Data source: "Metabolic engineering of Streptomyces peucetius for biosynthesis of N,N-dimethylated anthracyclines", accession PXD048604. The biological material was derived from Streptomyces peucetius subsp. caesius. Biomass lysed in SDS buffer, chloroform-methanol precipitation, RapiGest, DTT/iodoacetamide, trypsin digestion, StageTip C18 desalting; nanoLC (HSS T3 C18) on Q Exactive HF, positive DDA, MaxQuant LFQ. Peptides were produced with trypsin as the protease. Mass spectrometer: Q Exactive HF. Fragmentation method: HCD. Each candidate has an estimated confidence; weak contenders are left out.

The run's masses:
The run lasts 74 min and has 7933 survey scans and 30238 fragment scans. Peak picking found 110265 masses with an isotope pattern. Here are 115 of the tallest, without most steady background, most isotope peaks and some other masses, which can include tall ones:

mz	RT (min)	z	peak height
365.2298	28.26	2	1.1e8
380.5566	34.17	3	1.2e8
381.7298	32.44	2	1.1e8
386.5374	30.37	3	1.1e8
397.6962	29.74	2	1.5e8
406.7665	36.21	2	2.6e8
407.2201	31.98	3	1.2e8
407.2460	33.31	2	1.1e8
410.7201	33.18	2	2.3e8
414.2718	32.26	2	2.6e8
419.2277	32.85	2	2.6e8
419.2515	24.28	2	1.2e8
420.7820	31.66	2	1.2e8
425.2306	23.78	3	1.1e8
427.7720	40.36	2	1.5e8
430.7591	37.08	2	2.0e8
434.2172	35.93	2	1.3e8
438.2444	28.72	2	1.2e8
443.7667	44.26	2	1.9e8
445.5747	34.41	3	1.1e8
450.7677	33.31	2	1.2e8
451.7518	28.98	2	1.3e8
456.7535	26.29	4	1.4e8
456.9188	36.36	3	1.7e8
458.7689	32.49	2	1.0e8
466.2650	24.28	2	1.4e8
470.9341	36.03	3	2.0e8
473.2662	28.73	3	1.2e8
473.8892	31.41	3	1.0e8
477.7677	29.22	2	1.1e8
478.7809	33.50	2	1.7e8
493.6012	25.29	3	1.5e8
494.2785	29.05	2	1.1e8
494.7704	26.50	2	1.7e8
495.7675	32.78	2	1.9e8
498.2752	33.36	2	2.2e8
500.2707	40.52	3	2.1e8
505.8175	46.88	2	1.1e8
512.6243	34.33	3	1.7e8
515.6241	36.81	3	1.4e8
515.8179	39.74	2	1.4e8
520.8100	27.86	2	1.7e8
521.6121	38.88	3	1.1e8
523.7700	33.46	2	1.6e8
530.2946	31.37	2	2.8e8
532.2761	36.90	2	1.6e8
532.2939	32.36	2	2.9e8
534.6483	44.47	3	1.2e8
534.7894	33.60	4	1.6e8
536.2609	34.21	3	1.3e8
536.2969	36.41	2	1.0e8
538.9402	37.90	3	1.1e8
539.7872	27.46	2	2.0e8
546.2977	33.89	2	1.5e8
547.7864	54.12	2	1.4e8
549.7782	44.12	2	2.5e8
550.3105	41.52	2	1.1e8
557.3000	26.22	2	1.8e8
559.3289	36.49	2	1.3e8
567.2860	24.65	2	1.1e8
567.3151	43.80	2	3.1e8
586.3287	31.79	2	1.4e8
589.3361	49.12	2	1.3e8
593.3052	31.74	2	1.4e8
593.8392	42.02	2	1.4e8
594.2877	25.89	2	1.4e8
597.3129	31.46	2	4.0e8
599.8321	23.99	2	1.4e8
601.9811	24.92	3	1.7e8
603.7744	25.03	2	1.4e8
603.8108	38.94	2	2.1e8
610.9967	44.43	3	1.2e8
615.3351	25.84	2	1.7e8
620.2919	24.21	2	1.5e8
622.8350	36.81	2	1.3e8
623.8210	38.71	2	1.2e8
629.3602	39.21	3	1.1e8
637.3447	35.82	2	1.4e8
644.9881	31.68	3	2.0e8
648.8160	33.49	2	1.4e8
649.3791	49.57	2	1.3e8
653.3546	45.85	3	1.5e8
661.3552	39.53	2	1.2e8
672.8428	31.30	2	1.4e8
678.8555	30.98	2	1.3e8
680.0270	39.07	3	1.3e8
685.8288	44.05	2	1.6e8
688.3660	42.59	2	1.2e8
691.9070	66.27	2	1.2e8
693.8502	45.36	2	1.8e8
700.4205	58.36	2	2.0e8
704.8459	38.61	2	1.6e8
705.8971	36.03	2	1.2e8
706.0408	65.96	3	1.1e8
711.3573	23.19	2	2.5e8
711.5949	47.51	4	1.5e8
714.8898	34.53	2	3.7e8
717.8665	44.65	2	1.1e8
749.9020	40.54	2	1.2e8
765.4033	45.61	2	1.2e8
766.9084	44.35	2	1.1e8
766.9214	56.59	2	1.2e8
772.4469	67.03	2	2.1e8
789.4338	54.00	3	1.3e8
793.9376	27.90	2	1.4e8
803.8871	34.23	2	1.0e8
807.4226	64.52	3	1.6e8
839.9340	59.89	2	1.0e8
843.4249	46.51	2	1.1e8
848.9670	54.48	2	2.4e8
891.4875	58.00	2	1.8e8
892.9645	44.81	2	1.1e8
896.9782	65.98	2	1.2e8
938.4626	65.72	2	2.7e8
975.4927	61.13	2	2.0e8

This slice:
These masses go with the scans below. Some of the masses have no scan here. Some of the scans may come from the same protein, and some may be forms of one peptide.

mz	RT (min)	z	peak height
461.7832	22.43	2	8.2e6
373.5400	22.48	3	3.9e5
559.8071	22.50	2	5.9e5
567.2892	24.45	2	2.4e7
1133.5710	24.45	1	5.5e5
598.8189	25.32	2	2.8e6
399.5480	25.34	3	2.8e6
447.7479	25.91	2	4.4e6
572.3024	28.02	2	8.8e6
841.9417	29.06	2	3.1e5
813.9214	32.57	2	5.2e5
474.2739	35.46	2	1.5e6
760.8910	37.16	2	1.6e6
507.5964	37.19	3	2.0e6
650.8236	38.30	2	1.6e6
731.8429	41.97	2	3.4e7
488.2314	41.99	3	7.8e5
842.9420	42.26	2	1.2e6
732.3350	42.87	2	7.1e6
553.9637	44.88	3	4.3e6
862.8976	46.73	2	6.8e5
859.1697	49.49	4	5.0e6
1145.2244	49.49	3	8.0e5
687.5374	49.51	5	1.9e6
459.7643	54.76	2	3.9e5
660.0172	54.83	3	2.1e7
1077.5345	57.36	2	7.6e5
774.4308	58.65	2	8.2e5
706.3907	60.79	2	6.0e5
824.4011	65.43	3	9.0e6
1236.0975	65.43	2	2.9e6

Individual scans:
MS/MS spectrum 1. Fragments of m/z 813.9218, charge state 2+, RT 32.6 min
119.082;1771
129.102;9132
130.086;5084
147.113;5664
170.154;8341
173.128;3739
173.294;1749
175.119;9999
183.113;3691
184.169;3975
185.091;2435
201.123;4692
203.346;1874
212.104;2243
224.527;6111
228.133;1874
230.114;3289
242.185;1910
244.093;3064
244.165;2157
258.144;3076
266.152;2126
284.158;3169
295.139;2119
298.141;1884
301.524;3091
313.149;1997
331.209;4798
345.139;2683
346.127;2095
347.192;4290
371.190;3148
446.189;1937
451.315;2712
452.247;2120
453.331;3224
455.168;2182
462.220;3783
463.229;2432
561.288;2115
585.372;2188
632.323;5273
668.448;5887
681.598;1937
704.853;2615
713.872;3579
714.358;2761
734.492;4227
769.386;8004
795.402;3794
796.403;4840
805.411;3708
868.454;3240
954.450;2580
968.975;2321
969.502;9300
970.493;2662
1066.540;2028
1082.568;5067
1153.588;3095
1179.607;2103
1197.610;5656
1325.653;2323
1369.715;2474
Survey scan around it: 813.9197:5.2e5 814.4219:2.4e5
Fragment ions: 969.502 is y9, 129.102 is y1-H2O, 769.386 is y7, 147.113 is y1, 1197.610 is y11, 632.323 is y6, 130.086 is y1-NH3, 201.123 is b2, 347.192 is y3, 462.220 is y4, 173.128 is a2, 805.411 is precursor-NH3++, 183.113 is b2-H2O, 713.872 is y13++, 230.114 is int. TQ, 868.454 is y8, 284.158 is b3-H2O, 258.144 is y2-H2O, 244.093 is int. QN[Deamidated], 345.139 is int. TQN[Deamidated], 704.853 is y13-H2O++, 1325.653 is y12, 212.104 is int. TQ-H2O, 561.288 is y5, 1179.607 is y11-H2O, 1066.540 is b10, 446.189 is int. TTQN[Deamidated]
Putative peptide: VTTQN[Deamidated]LTVHAVDAEK, 99%
Protein: Large ribosomal subunit protein uL3 (rplC, A0ABY6IA71)

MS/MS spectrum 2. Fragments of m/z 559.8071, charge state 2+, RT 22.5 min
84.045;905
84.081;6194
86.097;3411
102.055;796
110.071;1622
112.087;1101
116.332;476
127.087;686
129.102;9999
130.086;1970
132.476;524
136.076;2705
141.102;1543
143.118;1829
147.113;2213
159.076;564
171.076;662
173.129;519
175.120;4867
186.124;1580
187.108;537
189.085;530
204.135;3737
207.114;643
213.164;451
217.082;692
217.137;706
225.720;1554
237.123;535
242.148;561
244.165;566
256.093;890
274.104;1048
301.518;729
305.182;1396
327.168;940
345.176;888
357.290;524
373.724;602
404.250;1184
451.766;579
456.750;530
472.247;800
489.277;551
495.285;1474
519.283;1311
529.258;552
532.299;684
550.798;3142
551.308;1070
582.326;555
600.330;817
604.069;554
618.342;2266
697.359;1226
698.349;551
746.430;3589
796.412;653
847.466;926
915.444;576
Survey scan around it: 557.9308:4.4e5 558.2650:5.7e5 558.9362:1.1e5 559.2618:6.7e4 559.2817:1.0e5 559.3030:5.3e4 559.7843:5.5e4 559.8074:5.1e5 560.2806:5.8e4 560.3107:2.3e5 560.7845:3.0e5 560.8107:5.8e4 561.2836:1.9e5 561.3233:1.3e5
Fragment ions: 129.102 is y1-H2O, 84.081 is immonium K-NH3, 204.135 is y2, 746.430 is y7, 550.798 is precursor-H2O++, 618.342 is y6, 147.113 is y1, 130.086 is y1-NH3, 186.124 is y2-H2O, 495.285 is y10++, 305.182 is y3, 519.283 is y5, 697.359 is b7-H2O, 404.250 is y4, 274.104 is b3, 84.045 is immonium E-H2O, 256.093 is b3-H2O, 600.330 is b6, 102.055 is a1, 217.082 is b2, 796.412 is b8-H2O, 373.724 is y7++, 451.766 is y9++, 582.326 is b6-H2O, 698.349 is b7-NH3, 187.108 is y2-NH3, 189.085 is a2
Putative peptide: ESGVKVDVTGK, 99%
Protein: Large ribosomal subunit protein uL3 (rplC, A0ABY6IA71)

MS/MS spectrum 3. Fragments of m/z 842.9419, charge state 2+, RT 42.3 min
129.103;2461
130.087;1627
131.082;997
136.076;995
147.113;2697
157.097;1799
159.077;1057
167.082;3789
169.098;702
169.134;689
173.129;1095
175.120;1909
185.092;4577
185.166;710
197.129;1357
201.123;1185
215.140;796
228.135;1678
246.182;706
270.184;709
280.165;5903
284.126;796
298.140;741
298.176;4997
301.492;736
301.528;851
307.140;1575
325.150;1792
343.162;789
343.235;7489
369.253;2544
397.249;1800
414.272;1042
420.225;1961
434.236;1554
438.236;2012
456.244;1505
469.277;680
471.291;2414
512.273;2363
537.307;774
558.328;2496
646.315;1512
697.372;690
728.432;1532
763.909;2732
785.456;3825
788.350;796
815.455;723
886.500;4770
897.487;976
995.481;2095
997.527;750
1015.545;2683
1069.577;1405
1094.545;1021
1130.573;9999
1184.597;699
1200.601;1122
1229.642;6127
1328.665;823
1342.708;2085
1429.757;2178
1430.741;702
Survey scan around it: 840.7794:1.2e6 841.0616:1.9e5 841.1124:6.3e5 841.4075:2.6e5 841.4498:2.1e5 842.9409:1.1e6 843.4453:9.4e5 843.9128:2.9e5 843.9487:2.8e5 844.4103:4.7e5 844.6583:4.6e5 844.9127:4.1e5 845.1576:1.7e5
Fragment ions: 1130.573 is y12, 343.235 is y3, 1229.642 is y13, 280.165 is int. PSL-H2O, 298.176 is int. PSL, 886.500 is y10, 185.092 is int. PS, 785.456 is y9, 167.082 is int. PS-H2O, 763.909 is y16++, 147.113 is y1, 1015.545 is y11, 558.328 is y6, 129.103 is y1-H2O, 471.291 is y5, 512.273 is int. PSLVD, 1429.757 is y15, 438.236 is b5-H2O, 397.249 is y4-NH3, 157.097 is int. PS-CO, 325.150 is b4-H2O, 228.135 is a3, 130.087 is y1-NH3, 728.432 is y8, 456.244 is b5, 197.129 is int. PV, 201.123 is int. SL, 173.129 is int. SL-CO, 159.077 is b2, 414.272 is y4, 131.082 is a2, 343.162 is b4, 537.307 is b6-H2O, 997.527 is y11-H2O, 246.182 is y2, 169.098 is int. AP, 169.134 is int. PV-CO
Putative peptide: SAPSLVDETGGLSGAPVK, 99%

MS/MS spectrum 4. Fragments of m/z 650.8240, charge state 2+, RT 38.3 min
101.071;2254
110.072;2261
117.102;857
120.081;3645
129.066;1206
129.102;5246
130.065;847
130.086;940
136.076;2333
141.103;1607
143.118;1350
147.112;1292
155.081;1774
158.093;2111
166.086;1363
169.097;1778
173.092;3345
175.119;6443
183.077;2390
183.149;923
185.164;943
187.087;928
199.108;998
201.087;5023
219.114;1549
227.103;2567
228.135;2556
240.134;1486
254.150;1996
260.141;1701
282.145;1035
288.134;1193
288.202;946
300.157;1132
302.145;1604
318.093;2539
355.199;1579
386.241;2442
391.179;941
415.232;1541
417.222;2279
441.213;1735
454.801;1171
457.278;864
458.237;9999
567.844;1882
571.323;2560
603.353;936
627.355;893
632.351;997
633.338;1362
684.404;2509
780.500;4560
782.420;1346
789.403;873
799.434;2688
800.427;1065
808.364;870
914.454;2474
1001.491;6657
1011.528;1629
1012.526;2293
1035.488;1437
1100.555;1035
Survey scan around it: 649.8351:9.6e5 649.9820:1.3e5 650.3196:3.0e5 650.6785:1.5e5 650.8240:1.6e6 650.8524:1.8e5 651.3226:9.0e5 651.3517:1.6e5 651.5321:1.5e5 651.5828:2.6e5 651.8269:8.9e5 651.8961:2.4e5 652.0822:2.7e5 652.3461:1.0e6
Fragment ions: 458.237 is y4, 1001.491 is y9, 175.119 is y1, 201.087 is b2, 173.092 is a2, 799.434 is y7, 571.323 is y5, 318.093 is int. SDD, 684.404 is y6, 914.454 is y8, 183.077 is b2-H2O, 158.093 is y1-NH3, 441.213 is y4-NH3, 300.157 is b3, 282.145 is b3-H2O, 1100.555 is y10
Putative peptide: EAVSDDLLPGER, 99%
Protein: AAA family ATPase (OGH68_26020, A0ABY6IC45)

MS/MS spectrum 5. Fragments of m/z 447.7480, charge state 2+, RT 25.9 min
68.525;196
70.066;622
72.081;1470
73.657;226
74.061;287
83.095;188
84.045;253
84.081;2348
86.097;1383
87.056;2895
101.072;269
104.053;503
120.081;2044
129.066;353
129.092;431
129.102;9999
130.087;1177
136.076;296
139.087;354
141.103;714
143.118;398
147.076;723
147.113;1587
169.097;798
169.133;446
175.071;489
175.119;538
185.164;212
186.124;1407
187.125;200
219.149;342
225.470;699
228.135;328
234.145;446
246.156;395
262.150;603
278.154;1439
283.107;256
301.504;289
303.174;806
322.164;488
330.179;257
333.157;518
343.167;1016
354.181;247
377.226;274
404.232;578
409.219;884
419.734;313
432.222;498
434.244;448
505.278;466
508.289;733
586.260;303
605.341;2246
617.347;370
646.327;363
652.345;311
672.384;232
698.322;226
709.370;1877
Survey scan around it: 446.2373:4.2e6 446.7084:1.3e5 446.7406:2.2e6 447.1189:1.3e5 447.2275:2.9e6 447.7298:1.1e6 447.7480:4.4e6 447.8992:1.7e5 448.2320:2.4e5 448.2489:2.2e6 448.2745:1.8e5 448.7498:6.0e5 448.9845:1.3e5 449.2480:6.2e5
Fragment ions: 129.102 is y1-H2O, 84.081 is immonium K-NH3, 120.081 is immonium F, 709.370 is y7, 147.113 is y1, 72.081 is immonium V, 278.154 is y2, 186.124 is b2, 130.087 is y1-NH3, 169.097 is b2-NH3, 404.232 is int. KGFA, 333.157 is int. GFAG, 104.053 is immonium M, 505.278 is y5, 434.244 is y4, 617.347 is b7, 228.135 is int. AGV, 652.345 is y6, 377.226 is y3
Putative peptide: GKGFAGVMK, 99%
Protein: Large ribosomal subunit protein uL3 (rplC, A0ABY6IA71)

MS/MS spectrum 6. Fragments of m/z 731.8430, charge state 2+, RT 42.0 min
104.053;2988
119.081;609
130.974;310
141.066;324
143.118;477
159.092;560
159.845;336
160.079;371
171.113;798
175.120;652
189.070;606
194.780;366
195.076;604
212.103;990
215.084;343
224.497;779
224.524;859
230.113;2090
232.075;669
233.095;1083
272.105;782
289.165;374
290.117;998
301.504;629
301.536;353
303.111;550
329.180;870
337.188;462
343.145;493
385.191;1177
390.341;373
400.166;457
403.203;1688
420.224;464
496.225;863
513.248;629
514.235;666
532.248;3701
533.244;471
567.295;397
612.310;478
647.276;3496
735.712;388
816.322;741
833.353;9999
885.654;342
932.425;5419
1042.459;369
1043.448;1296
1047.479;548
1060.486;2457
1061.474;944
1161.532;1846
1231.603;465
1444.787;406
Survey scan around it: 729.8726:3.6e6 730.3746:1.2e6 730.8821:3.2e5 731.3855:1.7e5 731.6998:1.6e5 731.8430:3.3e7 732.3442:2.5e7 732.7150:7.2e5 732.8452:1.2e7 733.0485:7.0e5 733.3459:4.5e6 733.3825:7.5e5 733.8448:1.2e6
Fragment ions: 833.353 is y6, 932.425 is y7, 532.248 is y4, 647.276 is y5, 104.053 is immonium M, 1060.486 is b9, 230.113 is int. TQ, 1161.532 is y9, 403.203 is b4, 1043.448 is b9-NH3, 385.191 is b4-H2O, 233.095 is int. MT, 290.117 is int. GMT, 212.103 is int. TQ-H2O, 329.180 is int. TQV, 171.113 is b2, 272.105 is int. GMT-H2O, 816.322 is y6-NH3, 514.235 is b5-NH3, 175.120 is y1, 513.248 is b5-H2O, 189.070 is int. GM, 159.092 is immonium W, 143.118 is a2, 289.165 is y2, 215.084 is int. MT-H2O
Putative peptide: LGMTQVWDENNR, 99%
Protein: Large ribosomal subunit protein uL3 (rplC, A0ABY6IA71)

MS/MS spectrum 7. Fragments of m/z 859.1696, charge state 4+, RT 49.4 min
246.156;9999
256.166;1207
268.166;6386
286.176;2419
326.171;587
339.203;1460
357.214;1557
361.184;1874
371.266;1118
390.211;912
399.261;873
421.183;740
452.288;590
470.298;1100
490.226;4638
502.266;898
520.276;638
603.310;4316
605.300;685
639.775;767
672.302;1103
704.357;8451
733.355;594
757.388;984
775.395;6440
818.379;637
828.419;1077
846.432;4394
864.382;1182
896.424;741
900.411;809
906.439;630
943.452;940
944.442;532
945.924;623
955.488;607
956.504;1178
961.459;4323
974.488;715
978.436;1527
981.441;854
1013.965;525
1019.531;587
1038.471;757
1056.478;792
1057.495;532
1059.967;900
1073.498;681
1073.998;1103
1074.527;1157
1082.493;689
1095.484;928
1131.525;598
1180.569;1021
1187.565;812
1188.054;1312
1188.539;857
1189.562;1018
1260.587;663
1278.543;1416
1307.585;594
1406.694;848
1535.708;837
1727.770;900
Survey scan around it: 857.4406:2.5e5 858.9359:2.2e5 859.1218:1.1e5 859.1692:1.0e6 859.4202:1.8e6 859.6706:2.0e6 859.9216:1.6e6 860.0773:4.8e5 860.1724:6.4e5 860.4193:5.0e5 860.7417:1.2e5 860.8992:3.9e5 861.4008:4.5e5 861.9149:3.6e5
Fragment ions: 246.156 is y2, 704.357 is y6, 775.395 is y7, 268.166 is b3-H2O, 490.226 is y4, 846.432 is y8, 961.459 is y9, 603.310 is y5, 286.176 is b3, 361.184 is y3, 357.214 is int. TALA, 256.166 is int. ALA, 371.266 is a4, 470.298 is b5, 828.419 is y8-H2O, 1180.569 is b22++, 1189.562 is y11, 757.388 is y7-H2O, 943.452 is y9-H2O, 399.261 is b4, 1535.708 is y15, 421.183 is int. PEGH, 452.288 is b5-H2O
Putative peptide: LTALAYPEGHPYHHTPIGSMADLDAATLEDAR, 90%

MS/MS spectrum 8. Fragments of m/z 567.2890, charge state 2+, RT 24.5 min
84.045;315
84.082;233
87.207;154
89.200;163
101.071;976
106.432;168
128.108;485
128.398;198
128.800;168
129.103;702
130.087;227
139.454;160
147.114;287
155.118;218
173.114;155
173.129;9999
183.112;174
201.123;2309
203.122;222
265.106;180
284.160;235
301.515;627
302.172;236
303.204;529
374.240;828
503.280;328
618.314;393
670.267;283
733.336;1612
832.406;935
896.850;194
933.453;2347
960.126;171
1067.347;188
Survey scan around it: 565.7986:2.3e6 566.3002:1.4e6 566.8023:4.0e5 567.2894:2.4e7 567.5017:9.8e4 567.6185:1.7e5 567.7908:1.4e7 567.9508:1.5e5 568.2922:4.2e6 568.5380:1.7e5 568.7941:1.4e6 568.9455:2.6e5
Fragment ions: 173.129 is a2, 933.453 is y9, 201.123 is b2, 733.336 is y7, 832.406 is y8, 374.240 is y4, 129.103 is y1-H2O, 303.204 is y3, 618.314 is y6, 503.280 is y5, 84.045 is immonium E-H2O, 147.114 is y1, 302.172 is b3, 284.160 is b3-H2O, 84.082 is immonium K-NH3, 130.087 is y1-NH3, 183.112 is b2-H2O
Putative peptide: TVTVDDEAGVK, 99%

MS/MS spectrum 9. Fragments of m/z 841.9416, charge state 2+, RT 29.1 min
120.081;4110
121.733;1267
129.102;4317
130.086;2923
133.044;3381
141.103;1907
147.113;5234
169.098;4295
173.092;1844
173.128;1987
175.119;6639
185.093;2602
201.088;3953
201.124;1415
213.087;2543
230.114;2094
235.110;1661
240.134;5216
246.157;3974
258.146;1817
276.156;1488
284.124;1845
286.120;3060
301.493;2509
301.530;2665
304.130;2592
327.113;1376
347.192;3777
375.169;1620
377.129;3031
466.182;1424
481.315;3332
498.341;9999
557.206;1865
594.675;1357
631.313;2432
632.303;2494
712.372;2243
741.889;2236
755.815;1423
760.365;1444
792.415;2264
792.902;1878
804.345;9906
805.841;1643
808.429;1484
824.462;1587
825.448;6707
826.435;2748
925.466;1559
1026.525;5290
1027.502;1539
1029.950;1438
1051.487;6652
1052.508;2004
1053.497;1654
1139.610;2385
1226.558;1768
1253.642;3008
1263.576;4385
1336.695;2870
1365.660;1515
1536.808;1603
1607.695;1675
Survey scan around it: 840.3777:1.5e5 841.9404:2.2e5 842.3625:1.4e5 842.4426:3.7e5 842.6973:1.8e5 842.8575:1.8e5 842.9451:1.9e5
Compared with scan 1, this peptide measures about 56.04 Da heavier. Recurring here: scan 1's b2, y1 and y3. Moved by the same mass, divided by the ion's charge: that scan's y11 to 1253.642, y13++ to 741.889.
Fragment ions: 1026.525 is y9, 147.113 is y1, 129.102 is y1-H2O, 347.192 is y3, 1253.642 is y11, 130.086 is y1-NH3, 1336.695 is b12, 1139.610 is y10, 792.415 is y14++, 741.889 is y13++, 173.128 is a2, 258.146 is y2-H2O, 925.466 is y8, 276.156 is y2, 760.365 is b14-NH3++, 201.124 is b2
Putative peptide: VTTQNLTVH[Carbamidomethyl]AVDAEK, 55%; else VTTQNLTVHAVD[Carbamidomethyl]AEK, 15%
Protein: Large ribosomal subunit protein uL3 (rplC, A0ABY6IA71), if the peptide is right

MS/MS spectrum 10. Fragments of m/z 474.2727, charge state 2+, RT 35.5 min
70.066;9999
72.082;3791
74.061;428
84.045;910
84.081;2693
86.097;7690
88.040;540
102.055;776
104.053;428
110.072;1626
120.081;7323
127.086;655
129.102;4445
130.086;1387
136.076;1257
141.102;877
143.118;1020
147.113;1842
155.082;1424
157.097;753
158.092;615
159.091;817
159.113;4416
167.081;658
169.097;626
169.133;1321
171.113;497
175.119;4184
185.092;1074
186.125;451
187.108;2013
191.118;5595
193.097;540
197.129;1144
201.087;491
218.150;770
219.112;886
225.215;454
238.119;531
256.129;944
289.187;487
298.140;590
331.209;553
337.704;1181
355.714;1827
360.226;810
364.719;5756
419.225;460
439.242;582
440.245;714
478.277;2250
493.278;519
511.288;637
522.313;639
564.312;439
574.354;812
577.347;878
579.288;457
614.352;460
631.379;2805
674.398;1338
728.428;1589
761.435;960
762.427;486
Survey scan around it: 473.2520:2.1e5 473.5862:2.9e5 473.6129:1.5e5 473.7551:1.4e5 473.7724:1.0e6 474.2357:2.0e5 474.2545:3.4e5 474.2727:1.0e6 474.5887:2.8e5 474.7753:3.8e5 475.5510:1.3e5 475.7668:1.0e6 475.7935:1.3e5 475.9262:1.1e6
Fragment ions: 70.066 is immonium P, 120.081 is immonium F, 159.113 is a2, 175.119 is y1, 72.082 is immonium V, 478.277 is y4, 187.108 is b2, 674.398 is y6, 337.704 is y6++, 761.435 is y7, 256.129 is b3-H2O, 577.347 is y5, 169.097 is b2-H2O, 158.092 is y1-NH3, 331.209 is y3
Putative peptide: SVSPVFVGR, 90%
Protein: AAA family ATPase (OGH68_26020, A0ABY6IC45)
Further peaks fit a co-eluting peptide: AFPGTLAAAK (2+), giving 147.113 is y1, 218.150 is y2, 219.112 is b2, 289.187 is y3, 360.226 is y4, 574.354 is y6, 631.379 is y7, 728.428 is y8

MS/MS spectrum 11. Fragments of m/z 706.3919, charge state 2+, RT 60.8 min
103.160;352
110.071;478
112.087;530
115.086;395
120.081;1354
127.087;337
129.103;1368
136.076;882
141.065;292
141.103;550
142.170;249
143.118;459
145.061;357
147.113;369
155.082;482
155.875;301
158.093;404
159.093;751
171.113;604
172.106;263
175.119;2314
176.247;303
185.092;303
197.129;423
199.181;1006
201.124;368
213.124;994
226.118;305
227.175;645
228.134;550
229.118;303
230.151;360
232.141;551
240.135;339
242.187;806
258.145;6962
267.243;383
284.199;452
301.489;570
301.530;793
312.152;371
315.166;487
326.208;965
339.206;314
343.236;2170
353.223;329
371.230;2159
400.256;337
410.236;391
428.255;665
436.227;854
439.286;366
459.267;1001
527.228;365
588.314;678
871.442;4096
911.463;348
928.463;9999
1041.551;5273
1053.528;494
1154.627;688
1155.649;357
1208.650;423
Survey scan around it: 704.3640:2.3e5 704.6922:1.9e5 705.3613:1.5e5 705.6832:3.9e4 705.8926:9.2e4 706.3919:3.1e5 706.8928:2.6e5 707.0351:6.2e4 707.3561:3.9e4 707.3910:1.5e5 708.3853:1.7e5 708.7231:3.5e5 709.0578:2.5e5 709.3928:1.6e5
Fragment ions: 928.463 is y8, 258.145 is b3, 1041.551 is y9, 871.442 is y7, 175.119 is y1, 343.236 is a4, 371.230 is b4, 199.181 is int. LI-CO, 459.267 is y4, 436.227 is y7++, 159.093 is immonium W, 1154.627 is y10, 588.314 is y5, 227.175 is int. LI, 171.113 is int. GL, 232.141 is y2, 228.134 is int. NI, 112.087 is immonium R-NH3, 155.082 is int. GP, 143.118 is int. GL-CO, 284.199 is int. GLI, 158.093 is y1-NH3, 527.228 is int. PWEN, 230.151 is a3, 145.061 is b2, 240.135 is b3-H2O, 127.087 is int. GP-CO, 353.223 is b4-H2O
Putative peptide: SGLILGPWENIGR, 99%
Protein: NAD-dependent epimerase/dehydratase family protein (OGH68_09745, A0ABY6I440)

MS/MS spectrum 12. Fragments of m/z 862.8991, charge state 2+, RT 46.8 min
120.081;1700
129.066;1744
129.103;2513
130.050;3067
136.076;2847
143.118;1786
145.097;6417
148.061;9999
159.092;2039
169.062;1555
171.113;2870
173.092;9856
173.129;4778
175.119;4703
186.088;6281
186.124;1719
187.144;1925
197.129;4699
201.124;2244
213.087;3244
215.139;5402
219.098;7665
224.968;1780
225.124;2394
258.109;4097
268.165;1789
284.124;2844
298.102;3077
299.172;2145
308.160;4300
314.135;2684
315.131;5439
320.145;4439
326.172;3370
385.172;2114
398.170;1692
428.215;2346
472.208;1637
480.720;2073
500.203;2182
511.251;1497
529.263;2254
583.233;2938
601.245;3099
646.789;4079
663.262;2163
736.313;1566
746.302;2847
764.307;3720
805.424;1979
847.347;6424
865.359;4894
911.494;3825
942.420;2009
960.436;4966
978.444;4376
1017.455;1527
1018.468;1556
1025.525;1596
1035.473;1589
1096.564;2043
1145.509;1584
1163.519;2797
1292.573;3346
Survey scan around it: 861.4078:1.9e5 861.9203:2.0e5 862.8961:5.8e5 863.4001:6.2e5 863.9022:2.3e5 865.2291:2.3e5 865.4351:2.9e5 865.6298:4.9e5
Fragment ions: 148.061 is y1, 219.098 is y2, 847.347 is b8-H2O, 315.131 is int. GQE, 960.436 is b9-H2O, 865.359 is b8, 320.145 is y3, 978.444 is b9, 764.307 is b7, 1292.573 is b12, 601.245 is b6, 130.050 is y1-H2O, 583.233 is b6-H2O, 171.113 is a2, 136.076 is immonium Y, 746.302 is b7-H2O, 284.124 is int. PDA, 1163.519 is b11, 314.135 is b3, 428.215 is int. LGQE, 500.203 is int. PDASE, 663.262 is int. PDASEY, 299.172 is int. LGQ, 385.172 is b4, 472.208 is b5, 1035.473 is b10, 1145.509 is b11-H2O, 736.313 is a7, 1017.455 is b10-H2O
Putative peptide: TPDASEYTLGQEITAE, 99%
Protein: Large ribosomal subunit protein uL3 (rplC, A0ABY6IA71)

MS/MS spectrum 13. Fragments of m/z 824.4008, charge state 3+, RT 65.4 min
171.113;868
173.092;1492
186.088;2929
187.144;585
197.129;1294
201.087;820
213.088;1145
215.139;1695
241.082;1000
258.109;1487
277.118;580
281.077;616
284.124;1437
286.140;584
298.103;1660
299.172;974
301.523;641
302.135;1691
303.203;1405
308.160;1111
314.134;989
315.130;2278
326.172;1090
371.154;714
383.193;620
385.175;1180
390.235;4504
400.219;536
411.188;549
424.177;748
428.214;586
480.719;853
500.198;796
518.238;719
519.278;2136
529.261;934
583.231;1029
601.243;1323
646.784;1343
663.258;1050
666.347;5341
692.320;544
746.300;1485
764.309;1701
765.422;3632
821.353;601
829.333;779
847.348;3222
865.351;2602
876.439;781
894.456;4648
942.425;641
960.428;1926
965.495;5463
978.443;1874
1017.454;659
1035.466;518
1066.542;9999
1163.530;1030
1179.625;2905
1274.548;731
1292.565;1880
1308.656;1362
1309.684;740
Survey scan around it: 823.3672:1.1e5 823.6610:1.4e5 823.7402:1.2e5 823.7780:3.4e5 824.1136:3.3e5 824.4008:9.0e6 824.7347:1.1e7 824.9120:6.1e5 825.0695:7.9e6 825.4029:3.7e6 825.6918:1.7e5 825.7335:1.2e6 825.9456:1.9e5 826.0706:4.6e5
Compared with scan 12, this peptide measures about 746.40 Da heavier. Shared peaks include that scan's b4, b6, b7, b8, b9, b10, b11 and b12. Shifted by that mass: scan 12's y1 to 894.456 (y8 here), y2 to 965.495 (y9 here), y3 to 1066.542 (y10 here).
Fragment ions: 1066.542 is y10, 965.495 is y9, 666.347 is y6, 894.456 is y8, 390.235 is y4, 765.422 is y7, 847.348 is b8-H2O, 186.088 is int. GQ, 1179.625 is y11, 865.351 is b8, 315.130 is int. GQE, 519.278 is y5, 960.428 is b9-H2O, 1292.565 is b12, 978.443 is b9, 764.309 is b7, 215.139 is int. TL, 302.135 is int. TAE, 173.092 is int. TA, 258.109 is int. QE, 746.300 is b7-H2O, 284.124 is int. PDA, 303.203 is y3, 1308.656 is y12, 601.243 is b6, 197.129 is int. TL-H2O, 385.175 is b4, 213.088 is int. PD, 663.258 is int. PDASEY, 1163.530 is b11, 583.231 is b6-H2O, 314.134 is b3, 299.172 is int. LGQ, 171.113 is a2, 201.087 is int. AE, 500.198 is int. PDASE, 876.439 is y8-H2O, 1274.548 is b12-H2O, 371.154 is int. PDAS, 1017.454 is b10-H2O, 428.214 is int. LGQE, 187.144 is int. TL-CO, 286.140 is a3, 277.118 is int. FE, 400.219 is int. TLGQ, 1035.466 is b10
Putative peptide: TPDASEYTLGQEITAEVFESGVK, 98%
Protein: Large ribosomal subunit protein uL3 (rplC, A0ABY6IA71)

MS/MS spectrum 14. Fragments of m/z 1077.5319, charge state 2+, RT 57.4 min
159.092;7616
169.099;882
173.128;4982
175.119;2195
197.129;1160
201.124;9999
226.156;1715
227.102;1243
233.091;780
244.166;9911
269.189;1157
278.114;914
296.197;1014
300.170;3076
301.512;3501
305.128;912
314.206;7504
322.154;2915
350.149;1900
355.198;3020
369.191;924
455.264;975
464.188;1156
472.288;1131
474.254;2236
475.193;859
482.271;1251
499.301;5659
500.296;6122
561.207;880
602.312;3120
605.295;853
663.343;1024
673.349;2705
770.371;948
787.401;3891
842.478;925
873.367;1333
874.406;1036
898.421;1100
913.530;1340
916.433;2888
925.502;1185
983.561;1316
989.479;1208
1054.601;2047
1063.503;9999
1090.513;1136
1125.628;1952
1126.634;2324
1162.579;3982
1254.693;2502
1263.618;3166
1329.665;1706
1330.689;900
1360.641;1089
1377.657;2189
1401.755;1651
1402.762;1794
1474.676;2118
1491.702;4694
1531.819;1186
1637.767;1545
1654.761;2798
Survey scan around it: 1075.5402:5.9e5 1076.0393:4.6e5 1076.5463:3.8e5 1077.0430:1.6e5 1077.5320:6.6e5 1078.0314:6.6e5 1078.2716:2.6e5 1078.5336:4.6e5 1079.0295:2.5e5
Fragment ions: 201.124 is b2, 1063.503 is y10, 244.166 is y2, 159.092 is immonium W, 314.206 is b3, 173.128 is a2, 1491.702 is y14, 1162.579 is y11, 787.401 is y8, 1263.618 is y12, 602.312 is y6, 300.170 is int. IW, 355.198 is y3-H2O, 322.154 is int. WY-CO, 916.433 is y9, 1654.761 is y15, 673.349 is y7, 474.254 is y4, 1377.657 is y13, 1474.676 is y14-NH3, 350.149 is int. WY, 226.156 is y2-H2O, 482.271 is b4-H2O, 227.102 is int. EP, 464.188 is int. WYN, 898.421 is y9-H2O, 1360.641 is y13-NH3, 874.406 is b7-NH3, 663.343 is b5, 296.197 is b3-H2O, 770.371 is y8-NH3, 278.114 is int. YN
Putative peptide: SLIWYNNTVFENAGATEPK, 99%

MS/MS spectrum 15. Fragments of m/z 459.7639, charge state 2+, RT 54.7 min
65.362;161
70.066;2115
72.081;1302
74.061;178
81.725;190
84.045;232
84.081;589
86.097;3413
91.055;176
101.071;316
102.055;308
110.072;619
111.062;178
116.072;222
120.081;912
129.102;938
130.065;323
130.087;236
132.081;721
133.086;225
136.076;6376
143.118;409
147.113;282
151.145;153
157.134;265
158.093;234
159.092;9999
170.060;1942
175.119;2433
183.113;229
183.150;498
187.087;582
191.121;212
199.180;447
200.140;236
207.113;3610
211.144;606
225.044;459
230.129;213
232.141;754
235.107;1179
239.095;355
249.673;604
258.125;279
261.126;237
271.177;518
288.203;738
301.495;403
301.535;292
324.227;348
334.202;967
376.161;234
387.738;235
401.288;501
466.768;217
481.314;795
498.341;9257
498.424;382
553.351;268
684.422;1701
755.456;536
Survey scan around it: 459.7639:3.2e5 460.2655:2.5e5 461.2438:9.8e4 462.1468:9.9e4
Fragment ions: 159.092 is immonium W, 498.341 is y4, 136.076 is immonium Y, 207.113 is a2, 86.097 is immonium L/I, 175.119 is y1, 70.066 is immonium P, 684.422 is y5, 235.107 is b2, 334.202 is y5-NH3++, 481.314 is y4-NH3, 288.203 is y2, 211.144 is int. PL, 249.673 is y4++, 755.456 is y6, 271.177 is y2-NH3, 401.288 is y3, 183.150 is int. PL-CO, 324.227 is int. PLL, 258.125 is int. AW, 158.093 is y1-NH3, 230.129 is int. AW-CO
Putative peptide: YAWPLLR, 99%
Protein: AAA family ATPase (OGH68_26020, A0ABY6IC45)

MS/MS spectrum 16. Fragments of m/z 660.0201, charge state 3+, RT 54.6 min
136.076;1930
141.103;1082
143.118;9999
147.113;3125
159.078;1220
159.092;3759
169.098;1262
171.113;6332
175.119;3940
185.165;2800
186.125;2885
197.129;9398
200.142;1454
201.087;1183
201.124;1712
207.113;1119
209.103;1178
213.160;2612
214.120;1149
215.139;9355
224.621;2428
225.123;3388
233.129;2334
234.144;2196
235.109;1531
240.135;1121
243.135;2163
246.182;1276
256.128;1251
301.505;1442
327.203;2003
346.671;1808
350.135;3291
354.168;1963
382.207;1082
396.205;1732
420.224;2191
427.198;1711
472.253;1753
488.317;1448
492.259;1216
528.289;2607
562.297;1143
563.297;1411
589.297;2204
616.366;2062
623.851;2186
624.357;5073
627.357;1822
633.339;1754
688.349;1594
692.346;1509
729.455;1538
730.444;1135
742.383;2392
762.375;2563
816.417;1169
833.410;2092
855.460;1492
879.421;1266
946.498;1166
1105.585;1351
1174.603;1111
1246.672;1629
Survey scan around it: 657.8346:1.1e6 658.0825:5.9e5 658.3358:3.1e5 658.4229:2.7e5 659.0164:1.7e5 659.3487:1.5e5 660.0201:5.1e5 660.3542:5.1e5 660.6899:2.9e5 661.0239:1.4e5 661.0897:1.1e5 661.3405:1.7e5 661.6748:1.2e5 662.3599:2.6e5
Fragment ions: 143.118 is a2, 171.113 is b2, 159.092 is immonium W, 147.113 is y1, 762.375 is y7, 234.144 is y2, 420.224 is y3, 833.410 is y8, 633.339 is y6, 563.297 is int. PSAVHA, 256.128 is int. APS, 492.259 is int. PSAVH, 946.498 is y9, 214.120 is int. AAA, 562.297 is y5, 1174.603 is y11
Putative peptide: GLAPSAVHAEVLAEAAAWSK, 99%
Protein: AAA family ATPase (OGH68_26020, A0ABY6IC45)

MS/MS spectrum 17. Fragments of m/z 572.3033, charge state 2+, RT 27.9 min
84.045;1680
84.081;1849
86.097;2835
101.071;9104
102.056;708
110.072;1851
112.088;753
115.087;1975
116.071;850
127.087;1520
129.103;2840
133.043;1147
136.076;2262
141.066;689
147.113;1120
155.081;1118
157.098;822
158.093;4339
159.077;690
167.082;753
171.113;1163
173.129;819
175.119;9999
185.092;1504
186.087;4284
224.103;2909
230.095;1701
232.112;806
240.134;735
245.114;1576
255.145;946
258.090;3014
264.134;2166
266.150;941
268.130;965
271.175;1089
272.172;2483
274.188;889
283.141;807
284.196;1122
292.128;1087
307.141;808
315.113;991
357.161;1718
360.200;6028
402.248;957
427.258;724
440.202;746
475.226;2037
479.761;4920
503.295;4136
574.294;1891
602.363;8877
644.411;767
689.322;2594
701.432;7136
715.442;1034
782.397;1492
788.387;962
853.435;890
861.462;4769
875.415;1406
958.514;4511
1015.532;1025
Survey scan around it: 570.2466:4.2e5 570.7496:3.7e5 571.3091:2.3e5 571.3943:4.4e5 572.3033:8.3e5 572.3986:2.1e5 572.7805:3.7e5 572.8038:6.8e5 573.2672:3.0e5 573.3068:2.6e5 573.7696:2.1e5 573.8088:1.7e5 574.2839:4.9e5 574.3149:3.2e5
Fragment ions: 175.119 is y1, 101.071 is a1, 602.363 is y5, 701.432 is y6, 479.761 is y8++, 861.462 is y7, 958.514 is y8, 158.093 is a2, 186.087 is b2, 503.295 is y4, 258.090 is int. PC[Carbamidomethyl], 357.161 is int. PC[Carbamidomethyl]V, 230.095 is int. PC[Carbamidomethyl]-CO, 84.045 is immonium Q-NH3, 127.087 is int. GP-CO, 133.043 is immonium C(cam), 155.081 is int. GP, 1015.532 is y9, 315.113 is int. GPC[Carbamidomethyl], 402.248 is y3, 255.145 is a3, 274.188 is y2, 283.141 is b3, 112.088 is immonium R-NH3
Putative peptide: [Carbamidomethyl]-AGPC[Carbamidomethyl]VVTQVR, 85%
Protein: Large ribosomal subunit protein uL3 (rplC, A0ABY6IA71)

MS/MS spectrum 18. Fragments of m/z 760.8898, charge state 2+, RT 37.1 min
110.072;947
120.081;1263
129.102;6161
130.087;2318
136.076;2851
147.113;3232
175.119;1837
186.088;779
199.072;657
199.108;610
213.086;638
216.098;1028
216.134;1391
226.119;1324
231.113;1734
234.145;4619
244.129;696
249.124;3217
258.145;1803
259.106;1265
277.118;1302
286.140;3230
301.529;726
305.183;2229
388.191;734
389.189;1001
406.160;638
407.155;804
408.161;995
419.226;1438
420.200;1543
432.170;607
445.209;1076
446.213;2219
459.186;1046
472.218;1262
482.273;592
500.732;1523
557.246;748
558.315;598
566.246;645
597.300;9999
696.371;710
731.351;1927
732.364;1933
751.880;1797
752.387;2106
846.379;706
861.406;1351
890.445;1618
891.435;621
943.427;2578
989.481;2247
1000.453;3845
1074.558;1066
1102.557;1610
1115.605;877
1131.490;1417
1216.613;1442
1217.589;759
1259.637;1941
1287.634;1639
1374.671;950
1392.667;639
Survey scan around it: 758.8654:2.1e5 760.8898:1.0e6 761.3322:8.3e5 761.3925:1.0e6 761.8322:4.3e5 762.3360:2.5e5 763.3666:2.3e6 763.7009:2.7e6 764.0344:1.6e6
Fragment ions: 129.102 is y1-H2O, 234.145 is y2, 147.113 is y1, 249.124 is a2, 130.087 is y1-NH3, 989.481 is b8, 305.183 is y3, 752.387 is precursor-NH3++, 1259.637 is a11, 751.880 is precursor-H2O++, 1287.634 is b11, 1102.557 is b9, 1216.613 is b10, 419.226 is y4, 216.134 is y2-H2O, 861.406 is b7, 277.118 is b2, 259.106 is b2-H2O, 120.081 is immonium F, 1074.558 is a9, 459.186 is b4-H2O, 1374.671 is b12, 1115.605 is y10, 696.371 is y12++, 406.160 is b3, 558.315 is y10++
Putative peptide: EFEALRDQLNASK, 99%

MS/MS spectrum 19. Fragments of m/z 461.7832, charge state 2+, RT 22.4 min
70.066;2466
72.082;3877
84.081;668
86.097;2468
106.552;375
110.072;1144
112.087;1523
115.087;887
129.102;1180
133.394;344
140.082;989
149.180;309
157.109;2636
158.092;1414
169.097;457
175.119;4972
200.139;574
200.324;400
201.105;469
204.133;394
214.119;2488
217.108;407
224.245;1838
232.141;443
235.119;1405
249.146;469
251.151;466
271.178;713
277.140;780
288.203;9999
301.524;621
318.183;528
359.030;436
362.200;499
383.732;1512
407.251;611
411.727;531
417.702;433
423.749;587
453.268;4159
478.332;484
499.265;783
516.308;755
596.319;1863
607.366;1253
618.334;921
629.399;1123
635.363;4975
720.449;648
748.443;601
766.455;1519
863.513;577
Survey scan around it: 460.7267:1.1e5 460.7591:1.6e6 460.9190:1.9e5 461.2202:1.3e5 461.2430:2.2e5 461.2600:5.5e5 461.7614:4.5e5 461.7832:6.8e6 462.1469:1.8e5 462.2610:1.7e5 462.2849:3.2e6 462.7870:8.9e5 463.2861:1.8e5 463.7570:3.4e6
Fragment ions: 288.203 is y2, 635.363 is b5, 175.119 is y1, 453.268 is precursor-NH3++, 72.082 is immonium V, 157.109 is y1-H2O, 86.097 is immonium L/I, 112.087 is immonium R-NH3, 766.455 is y6, 383.732 is y6++, 158.092 is y1-NH3, 607.366 is a5, 110.072 is immonium H, 629.399 is y5, 618.334 is b5-NH3, 277.140 is b2-NH3, 516.308 is y4, 271.178 is y2-NH3, 720.449 is a6, 407.251 is b3, 748.443 is b6, 318.183 is b5++, 251.151 is int. HL
Putative peptide: RHLVELR, 50%; else RHLVEIR, 50%
Protein: Large ribosomal subunit protein uL3 (rplC, A0ABY6IA71)

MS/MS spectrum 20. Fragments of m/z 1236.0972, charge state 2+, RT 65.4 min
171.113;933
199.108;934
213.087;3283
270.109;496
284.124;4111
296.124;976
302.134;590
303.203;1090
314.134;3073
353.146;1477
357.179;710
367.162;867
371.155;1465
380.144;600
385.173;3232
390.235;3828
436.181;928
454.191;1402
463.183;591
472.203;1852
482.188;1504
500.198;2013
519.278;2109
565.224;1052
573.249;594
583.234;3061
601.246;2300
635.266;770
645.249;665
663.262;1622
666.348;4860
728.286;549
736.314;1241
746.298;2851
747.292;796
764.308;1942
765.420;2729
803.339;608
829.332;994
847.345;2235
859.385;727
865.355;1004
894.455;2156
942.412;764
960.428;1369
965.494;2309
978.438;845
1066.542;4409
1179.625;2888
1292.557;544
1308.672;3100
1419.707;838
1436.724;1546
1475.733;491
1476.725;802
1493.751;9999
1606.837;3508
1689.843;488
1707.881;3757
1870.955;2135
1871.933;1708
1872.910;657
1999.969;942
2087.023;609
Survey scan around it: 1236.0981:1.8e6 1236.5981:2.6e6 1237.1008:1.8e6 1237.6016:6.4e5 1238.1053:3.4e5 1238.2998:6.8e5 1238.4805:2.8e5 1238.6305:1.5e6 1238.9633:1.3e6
The same neutral mass as scan 13, at another charge and at about the same time. Recurring here: scan 13's y5, y6, y7, y8, y9, y10, y11 and y12.
Fragment ions: 1493.751 is y14, 666.348 is y6, 1066.542 is y10, 284.124 is int. PDA, 390.235 is y4, 1707.881 is y16, 1606.837 is y15, 213.087 is int. PD, 385.173 is b4, 1308.672 is y12, 314.134 is b3, 583.234 is b6-H2O, 1179.625 is y11, 746.298 is b7-H2O, 765.420 is y7, 965.494 is y9, 601.246 is b6, 847.345 is b8-H2O, 894.455 is y8, 1870.955 is y17, 519.278 is y5, 500.198 is int. PDASE, 764.308 is b7, 472.203 is b5, 663.262 is int. PDASEY, 1436.724 is y13, 371.155 is int. PDAS, 454.191 is b5-H2O, 960.428 is b9-H2O, 736.314 is a7, 303.203 is y3, 865.355 is b8, 296.124 is b3-H2O, 1999.969 is y18, 199.108 is b2, 171.113 is a2, 367.162 is b4-H2O, 978.438 is b9, 1419.707 is y13-NH3, 1476.725 is y14-NH3, 357.179 is a4, 2087.023 is y19, 380.144 is int. SEY, 573.249 is a6, 302.134 is int. TAE, 1292.557 is b12, 1475.733 is y14-H2O
Putative peptide: TPDASEYTLGQEITAEVFESGVK, 99%
Protein: Large ribosomal subunit protein uL3 (rplC, A0ABY6IA71)

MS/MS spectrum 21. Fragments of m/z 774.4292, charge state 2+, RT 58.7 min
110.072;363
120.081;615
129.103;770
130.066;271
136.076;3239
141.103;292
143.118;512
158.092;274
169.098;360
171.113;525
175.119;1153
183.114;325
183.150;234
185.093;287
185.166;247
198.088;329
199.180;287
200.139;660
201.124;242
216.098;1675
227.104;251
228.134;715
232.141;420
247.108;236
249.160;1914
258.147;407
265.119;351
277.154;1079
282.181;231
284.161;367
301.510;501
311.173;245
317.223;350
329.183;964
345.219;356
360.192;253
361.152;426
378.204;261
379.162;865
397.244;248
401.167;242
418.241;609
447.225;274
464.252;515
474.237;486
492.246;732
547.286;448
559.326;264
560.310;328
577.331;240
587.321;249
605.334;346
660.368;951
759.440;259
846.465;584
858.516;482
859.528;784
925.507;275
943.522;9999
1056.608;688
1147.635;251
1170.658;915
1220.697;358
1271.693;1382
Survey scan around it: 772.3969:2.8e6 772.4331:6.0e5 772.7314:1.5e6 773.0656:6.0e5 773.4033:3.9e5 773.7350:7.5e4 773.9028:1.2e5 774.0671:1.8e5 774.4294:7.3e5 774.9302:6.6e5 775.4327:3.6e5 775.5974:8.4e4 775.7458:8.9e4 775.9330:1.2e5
Fragment ions: 943.522 is y9, 136.076 is immonium Y, 249.160 is a2, 216.098 is int. TN, 1271.693 is y12, 175.119 is y1, 277.154 is b2, 329.183 is int. TNL, 660.368 is y6, 1170.658 is y11, 379.162 is int. YTN, 492.246 is b4, 228.134 is int. NL, 1056.608 is y10, 200.139 is int. NL-CO, 418.241 is y4, 846.465 is y8, 464.252 is a4, 474.237 is b4-H2O, 547.286 is y5, 361.152 is int. YTN-H2O, 232.141 is y2, 284.161 is int. PSV, 265.119 is int. YT, 605.334 is b5, 198.088 is int. TN-H2O, 185.093 is int. PS, 925.507 is y9-H2O, 158.092 is y1-NH3, 378.204 is b3, 759.440 is y7, 360.192 is b3-H2O, 587.321 is b5-H2O, 397.244 is int. LPSV, 311.173 is int. TNL-H2O, 247.108 is int. YT-H2O
Putative peptide: IYTNLPSVLESVGR, 99%
Protein: AAA family ATPase (OGH68_26020, A0ABY6IC45)

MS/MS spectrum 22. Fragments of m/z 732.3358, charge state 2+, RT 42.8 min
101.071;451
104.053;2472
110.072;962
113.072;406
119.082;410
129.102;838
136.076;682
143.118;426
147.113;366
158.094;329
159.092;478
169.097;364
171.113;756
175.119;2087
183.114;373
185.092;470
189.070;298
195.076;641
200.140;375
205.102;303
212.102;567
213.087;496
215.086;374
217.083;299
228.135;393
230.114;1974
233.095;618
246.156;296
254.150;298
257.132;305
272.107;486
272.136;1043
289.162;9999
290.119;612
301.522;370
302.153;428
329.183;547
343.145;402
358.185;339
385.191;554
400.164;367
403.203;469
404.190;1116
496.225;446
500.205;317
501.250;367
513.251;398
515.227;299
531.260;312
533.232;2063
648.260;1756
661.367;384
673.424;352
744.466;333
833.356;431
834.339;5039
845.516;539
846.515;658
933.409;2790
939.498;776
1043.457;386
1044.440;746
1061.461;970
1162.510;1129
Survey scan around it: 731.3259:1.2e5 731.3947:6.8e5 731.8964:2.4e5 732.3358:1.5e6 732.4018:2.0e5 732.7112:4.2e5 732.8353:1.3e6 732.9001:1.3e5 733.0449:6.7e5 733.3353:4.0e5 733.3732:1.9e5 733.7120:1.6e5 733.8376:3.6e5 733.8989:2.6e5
Relative to scan 6, this peptide measures about 0.99 Da heavier. Shared peaks include scan 6's b2, b4, y1 and y2. Moved by the same mass: that scan's y4 to 533.232, y5 to 648.260, y6 to 834.339, y7 to 933.409, y9 to 1162.510.
Fragment ions: 289.162 is y2, 834.339 is y6, 933.409 is y7, 104.053 is immonium M, 175.119 is y1, 533.232 is y4, 230.114 is int. TQ, 648.260 is y5, 1162.510 is y9, 404.190 is y3, 272.136 is y2-NH3, 1061.461 is y8, 171.113 is b2, 1044.440 is y8-NH3, 233.095 is int. MT, 290.119 is int. GMT, 212.102 is int. TQ-H2O, 385.191 is b4-H2O, 329.183 is int. TQV, 272.107 is int. GMT-H2O, 159.092 is immonium W, 403.203 is b4, 101.071 is immonium Q, 302.153 is b3, 143.118 is a2, 513.251 is b5-H2O, 228.135 is int. QV, 1043.457 is b9-NH3, 200.140 is int. QV-CO, 215.086 is int. MT-H2O, 158.094 is y1-NH3, 531.260 is b5, 205.102 is int. MT-CO, 515.227 is y4-H2O, 189.070 is int. GM
Putative peptide: LGMTQVWDEN[Deamidated]NR, 98%
Protein: Large ribosomal subunit protein uL3 (rplC, A0ABY6IA71)

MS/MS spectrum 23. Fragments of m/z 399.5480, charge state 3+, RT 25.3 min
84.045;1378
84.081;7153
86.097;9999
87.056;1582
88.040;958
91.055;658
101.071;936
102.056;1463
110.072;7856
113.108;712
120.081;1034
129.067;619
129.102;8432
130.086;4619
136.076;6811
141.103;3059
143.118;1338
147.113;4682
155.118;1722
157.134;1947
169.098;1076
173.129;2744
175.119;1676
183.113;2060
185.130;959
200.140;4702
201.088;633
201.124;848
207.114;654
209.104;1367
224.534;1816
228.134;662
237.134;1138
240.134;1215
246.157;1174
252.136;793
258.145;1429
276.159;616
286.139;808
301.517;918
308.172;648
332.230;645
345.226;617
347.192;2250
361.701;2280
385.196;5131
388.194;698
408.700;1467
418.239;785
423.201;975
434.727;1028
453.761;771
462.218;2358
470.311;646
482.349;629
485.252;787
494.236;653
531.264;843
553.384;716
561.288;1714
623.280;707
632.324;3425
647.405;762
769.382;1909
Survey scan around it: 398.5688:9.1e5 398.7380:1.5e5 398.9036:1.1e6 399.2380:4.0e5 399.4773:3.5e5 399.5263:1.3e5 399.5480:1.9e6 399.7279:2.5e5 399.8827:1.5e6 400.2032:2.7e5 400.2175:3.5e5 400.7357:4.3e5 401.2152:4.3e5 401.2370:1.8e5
Compared with scan 1, this peptide measures about 430.21 Da lighter. The peaks in common include that scan's y1, y3, y4, y5, y6 and y7.
Fragment ions: 86.097 is immonium L/I, 129.102 is y1-H2O, 110.072 is immonium H, 84.081 is immonium K-NH3, 385.196 is y7++, 200.140 is a2, 147.113 is y1, 130.086 is y1-NH3, 632.324 is y6, 173.129 is int. TV-CO, 462.218 is y4, 347.192 is y3, 183.113 is int. TV-H2O, 769.382 is y7, 561.288 is y5, 87.056 is a1, 102.056 is immonium E, 258.145 is y2-H2O, 84.045 is immonium E-H2O, 209.104 is int. HA, 237.134 is int. VH, 434.727 is y8++, 423.201 is int. HAVD, 88.040 is immonium D, 201.124 is int. TV, 286.139 is int. AVD, 485.252 is y9++, 228.134 is b2, 308.172 is int. VHA, 201.088 is int. AE, 276.159 is y2
Putative peptide: NLTVHAVDAEK, 99%
Protein: Large ribosomal subunit protein uL3 (rplC, A0ABY6IA71)

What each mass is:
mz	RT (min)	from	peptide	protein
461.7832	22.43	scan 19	RHLVELR (I or L uncertain)	rplC
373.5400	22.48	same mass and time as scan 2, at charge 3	ESGVKVDVTGK	rplC
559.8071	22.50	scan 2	ESGVKVDVTGK	rplC
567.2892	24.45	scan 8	TVTVDDEAGVK	-
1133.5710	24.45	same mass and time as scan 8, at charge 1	TVTVDDEAGVK	-
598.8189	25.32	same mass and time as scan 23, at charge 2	NLTVHAVDAEK	rplC
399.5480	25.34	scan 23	NLTVHAVDAEK	rplC
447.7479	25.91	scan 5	GKGFAGVMK	rplC
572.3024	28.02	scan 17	[Carbamidomethyl]-AGPC[Carbamidomethyl]VVTQVR	rplC
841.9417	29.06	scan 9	VTTQNLTVH[Carbamidomethyl]AVDAEK (uncertain)	rplC, if the peptide is right
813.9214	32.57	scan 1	VTTQN[Deamidated]LTVHAVDAEK	rplC
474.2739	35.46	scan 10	SVSPVFVGR	AAA family ATPase (A0ABY6IC45)
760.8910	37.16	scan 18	EFEALRDQLNASK	-
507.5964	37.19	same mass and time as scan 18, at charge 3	EFEALRDQLNASK	-
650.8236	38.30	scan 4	EAVSDDLLPGER	AAA family ATPase (A0ABY6IC45)
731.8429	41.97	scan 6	LGMTQVWDENNR	rplC
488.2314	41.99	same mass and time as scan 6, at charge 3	LGMTQVWDENNR	rplC
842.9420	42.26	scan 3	SAPSLVDETGGLSGAPVK	-
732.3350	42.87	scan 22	LGMTQVWDEN[Deamidated]NR	rplC
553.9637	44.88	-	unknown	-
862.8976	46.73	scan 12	TPDASEYTLGQEITAE	rplC
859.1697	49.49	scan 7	LTALAYPEGHPYHHTPIGSMADLDAATLEDAR	-
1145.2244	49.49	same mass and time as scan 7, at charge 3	LTALAYPEGHPYHHTPIGSMADLDAATLEDAR	-
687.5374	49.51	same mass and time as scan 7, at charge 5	LTALAYPEGHPYHHTPIGSMADLDAATLEDAR	-
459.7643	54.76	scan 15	YAWPLLR	AAA family ATPase (A0ABY6IC45)
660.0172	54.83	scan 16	GLAPSAVHAEVLAEAAAWSK	AAA family ATPase (A0ABY6IC45)
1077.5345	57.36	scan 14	SLIWYNNTVFENAGATEPK	-
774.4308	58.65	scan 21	IYTNLPSVLESVGR	AAA family ATPase (A0ABY6IC45)
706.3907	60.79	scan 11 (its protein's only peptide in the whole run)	SGLILGPWENIGR	NAD-dependent epimerase/dehydratase family protein (A0ABY6I440) (rests on one peptide)
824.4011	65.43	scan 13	TPDASEYTLGQEITAEVFESGVK	rplC
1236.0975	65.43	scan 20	TPDASEYTLGQEITAEVFESGVK	rplC

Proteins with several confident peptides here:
- Scans 1, 2, 5, 6, 12, 13, 17, 19, 20, 22 and 23: 9 peptides of Large ribosomal subunit protein uL3 (rplC, A0ABY6IA71). These scans cover residues 13-24, 33-42, 81-116, 119-127 and 174-188 of its 214 residues. Scan 9 may belong here too.
- Scans 4, 10, 15, 16 and 21: 5 peptides of AAA family ATPase (OGH68_26020, A0ABY6IC45). These scans cover residues 9-17, 361-372, 549-568, 639-652 and 793-799 of its 1026 residues.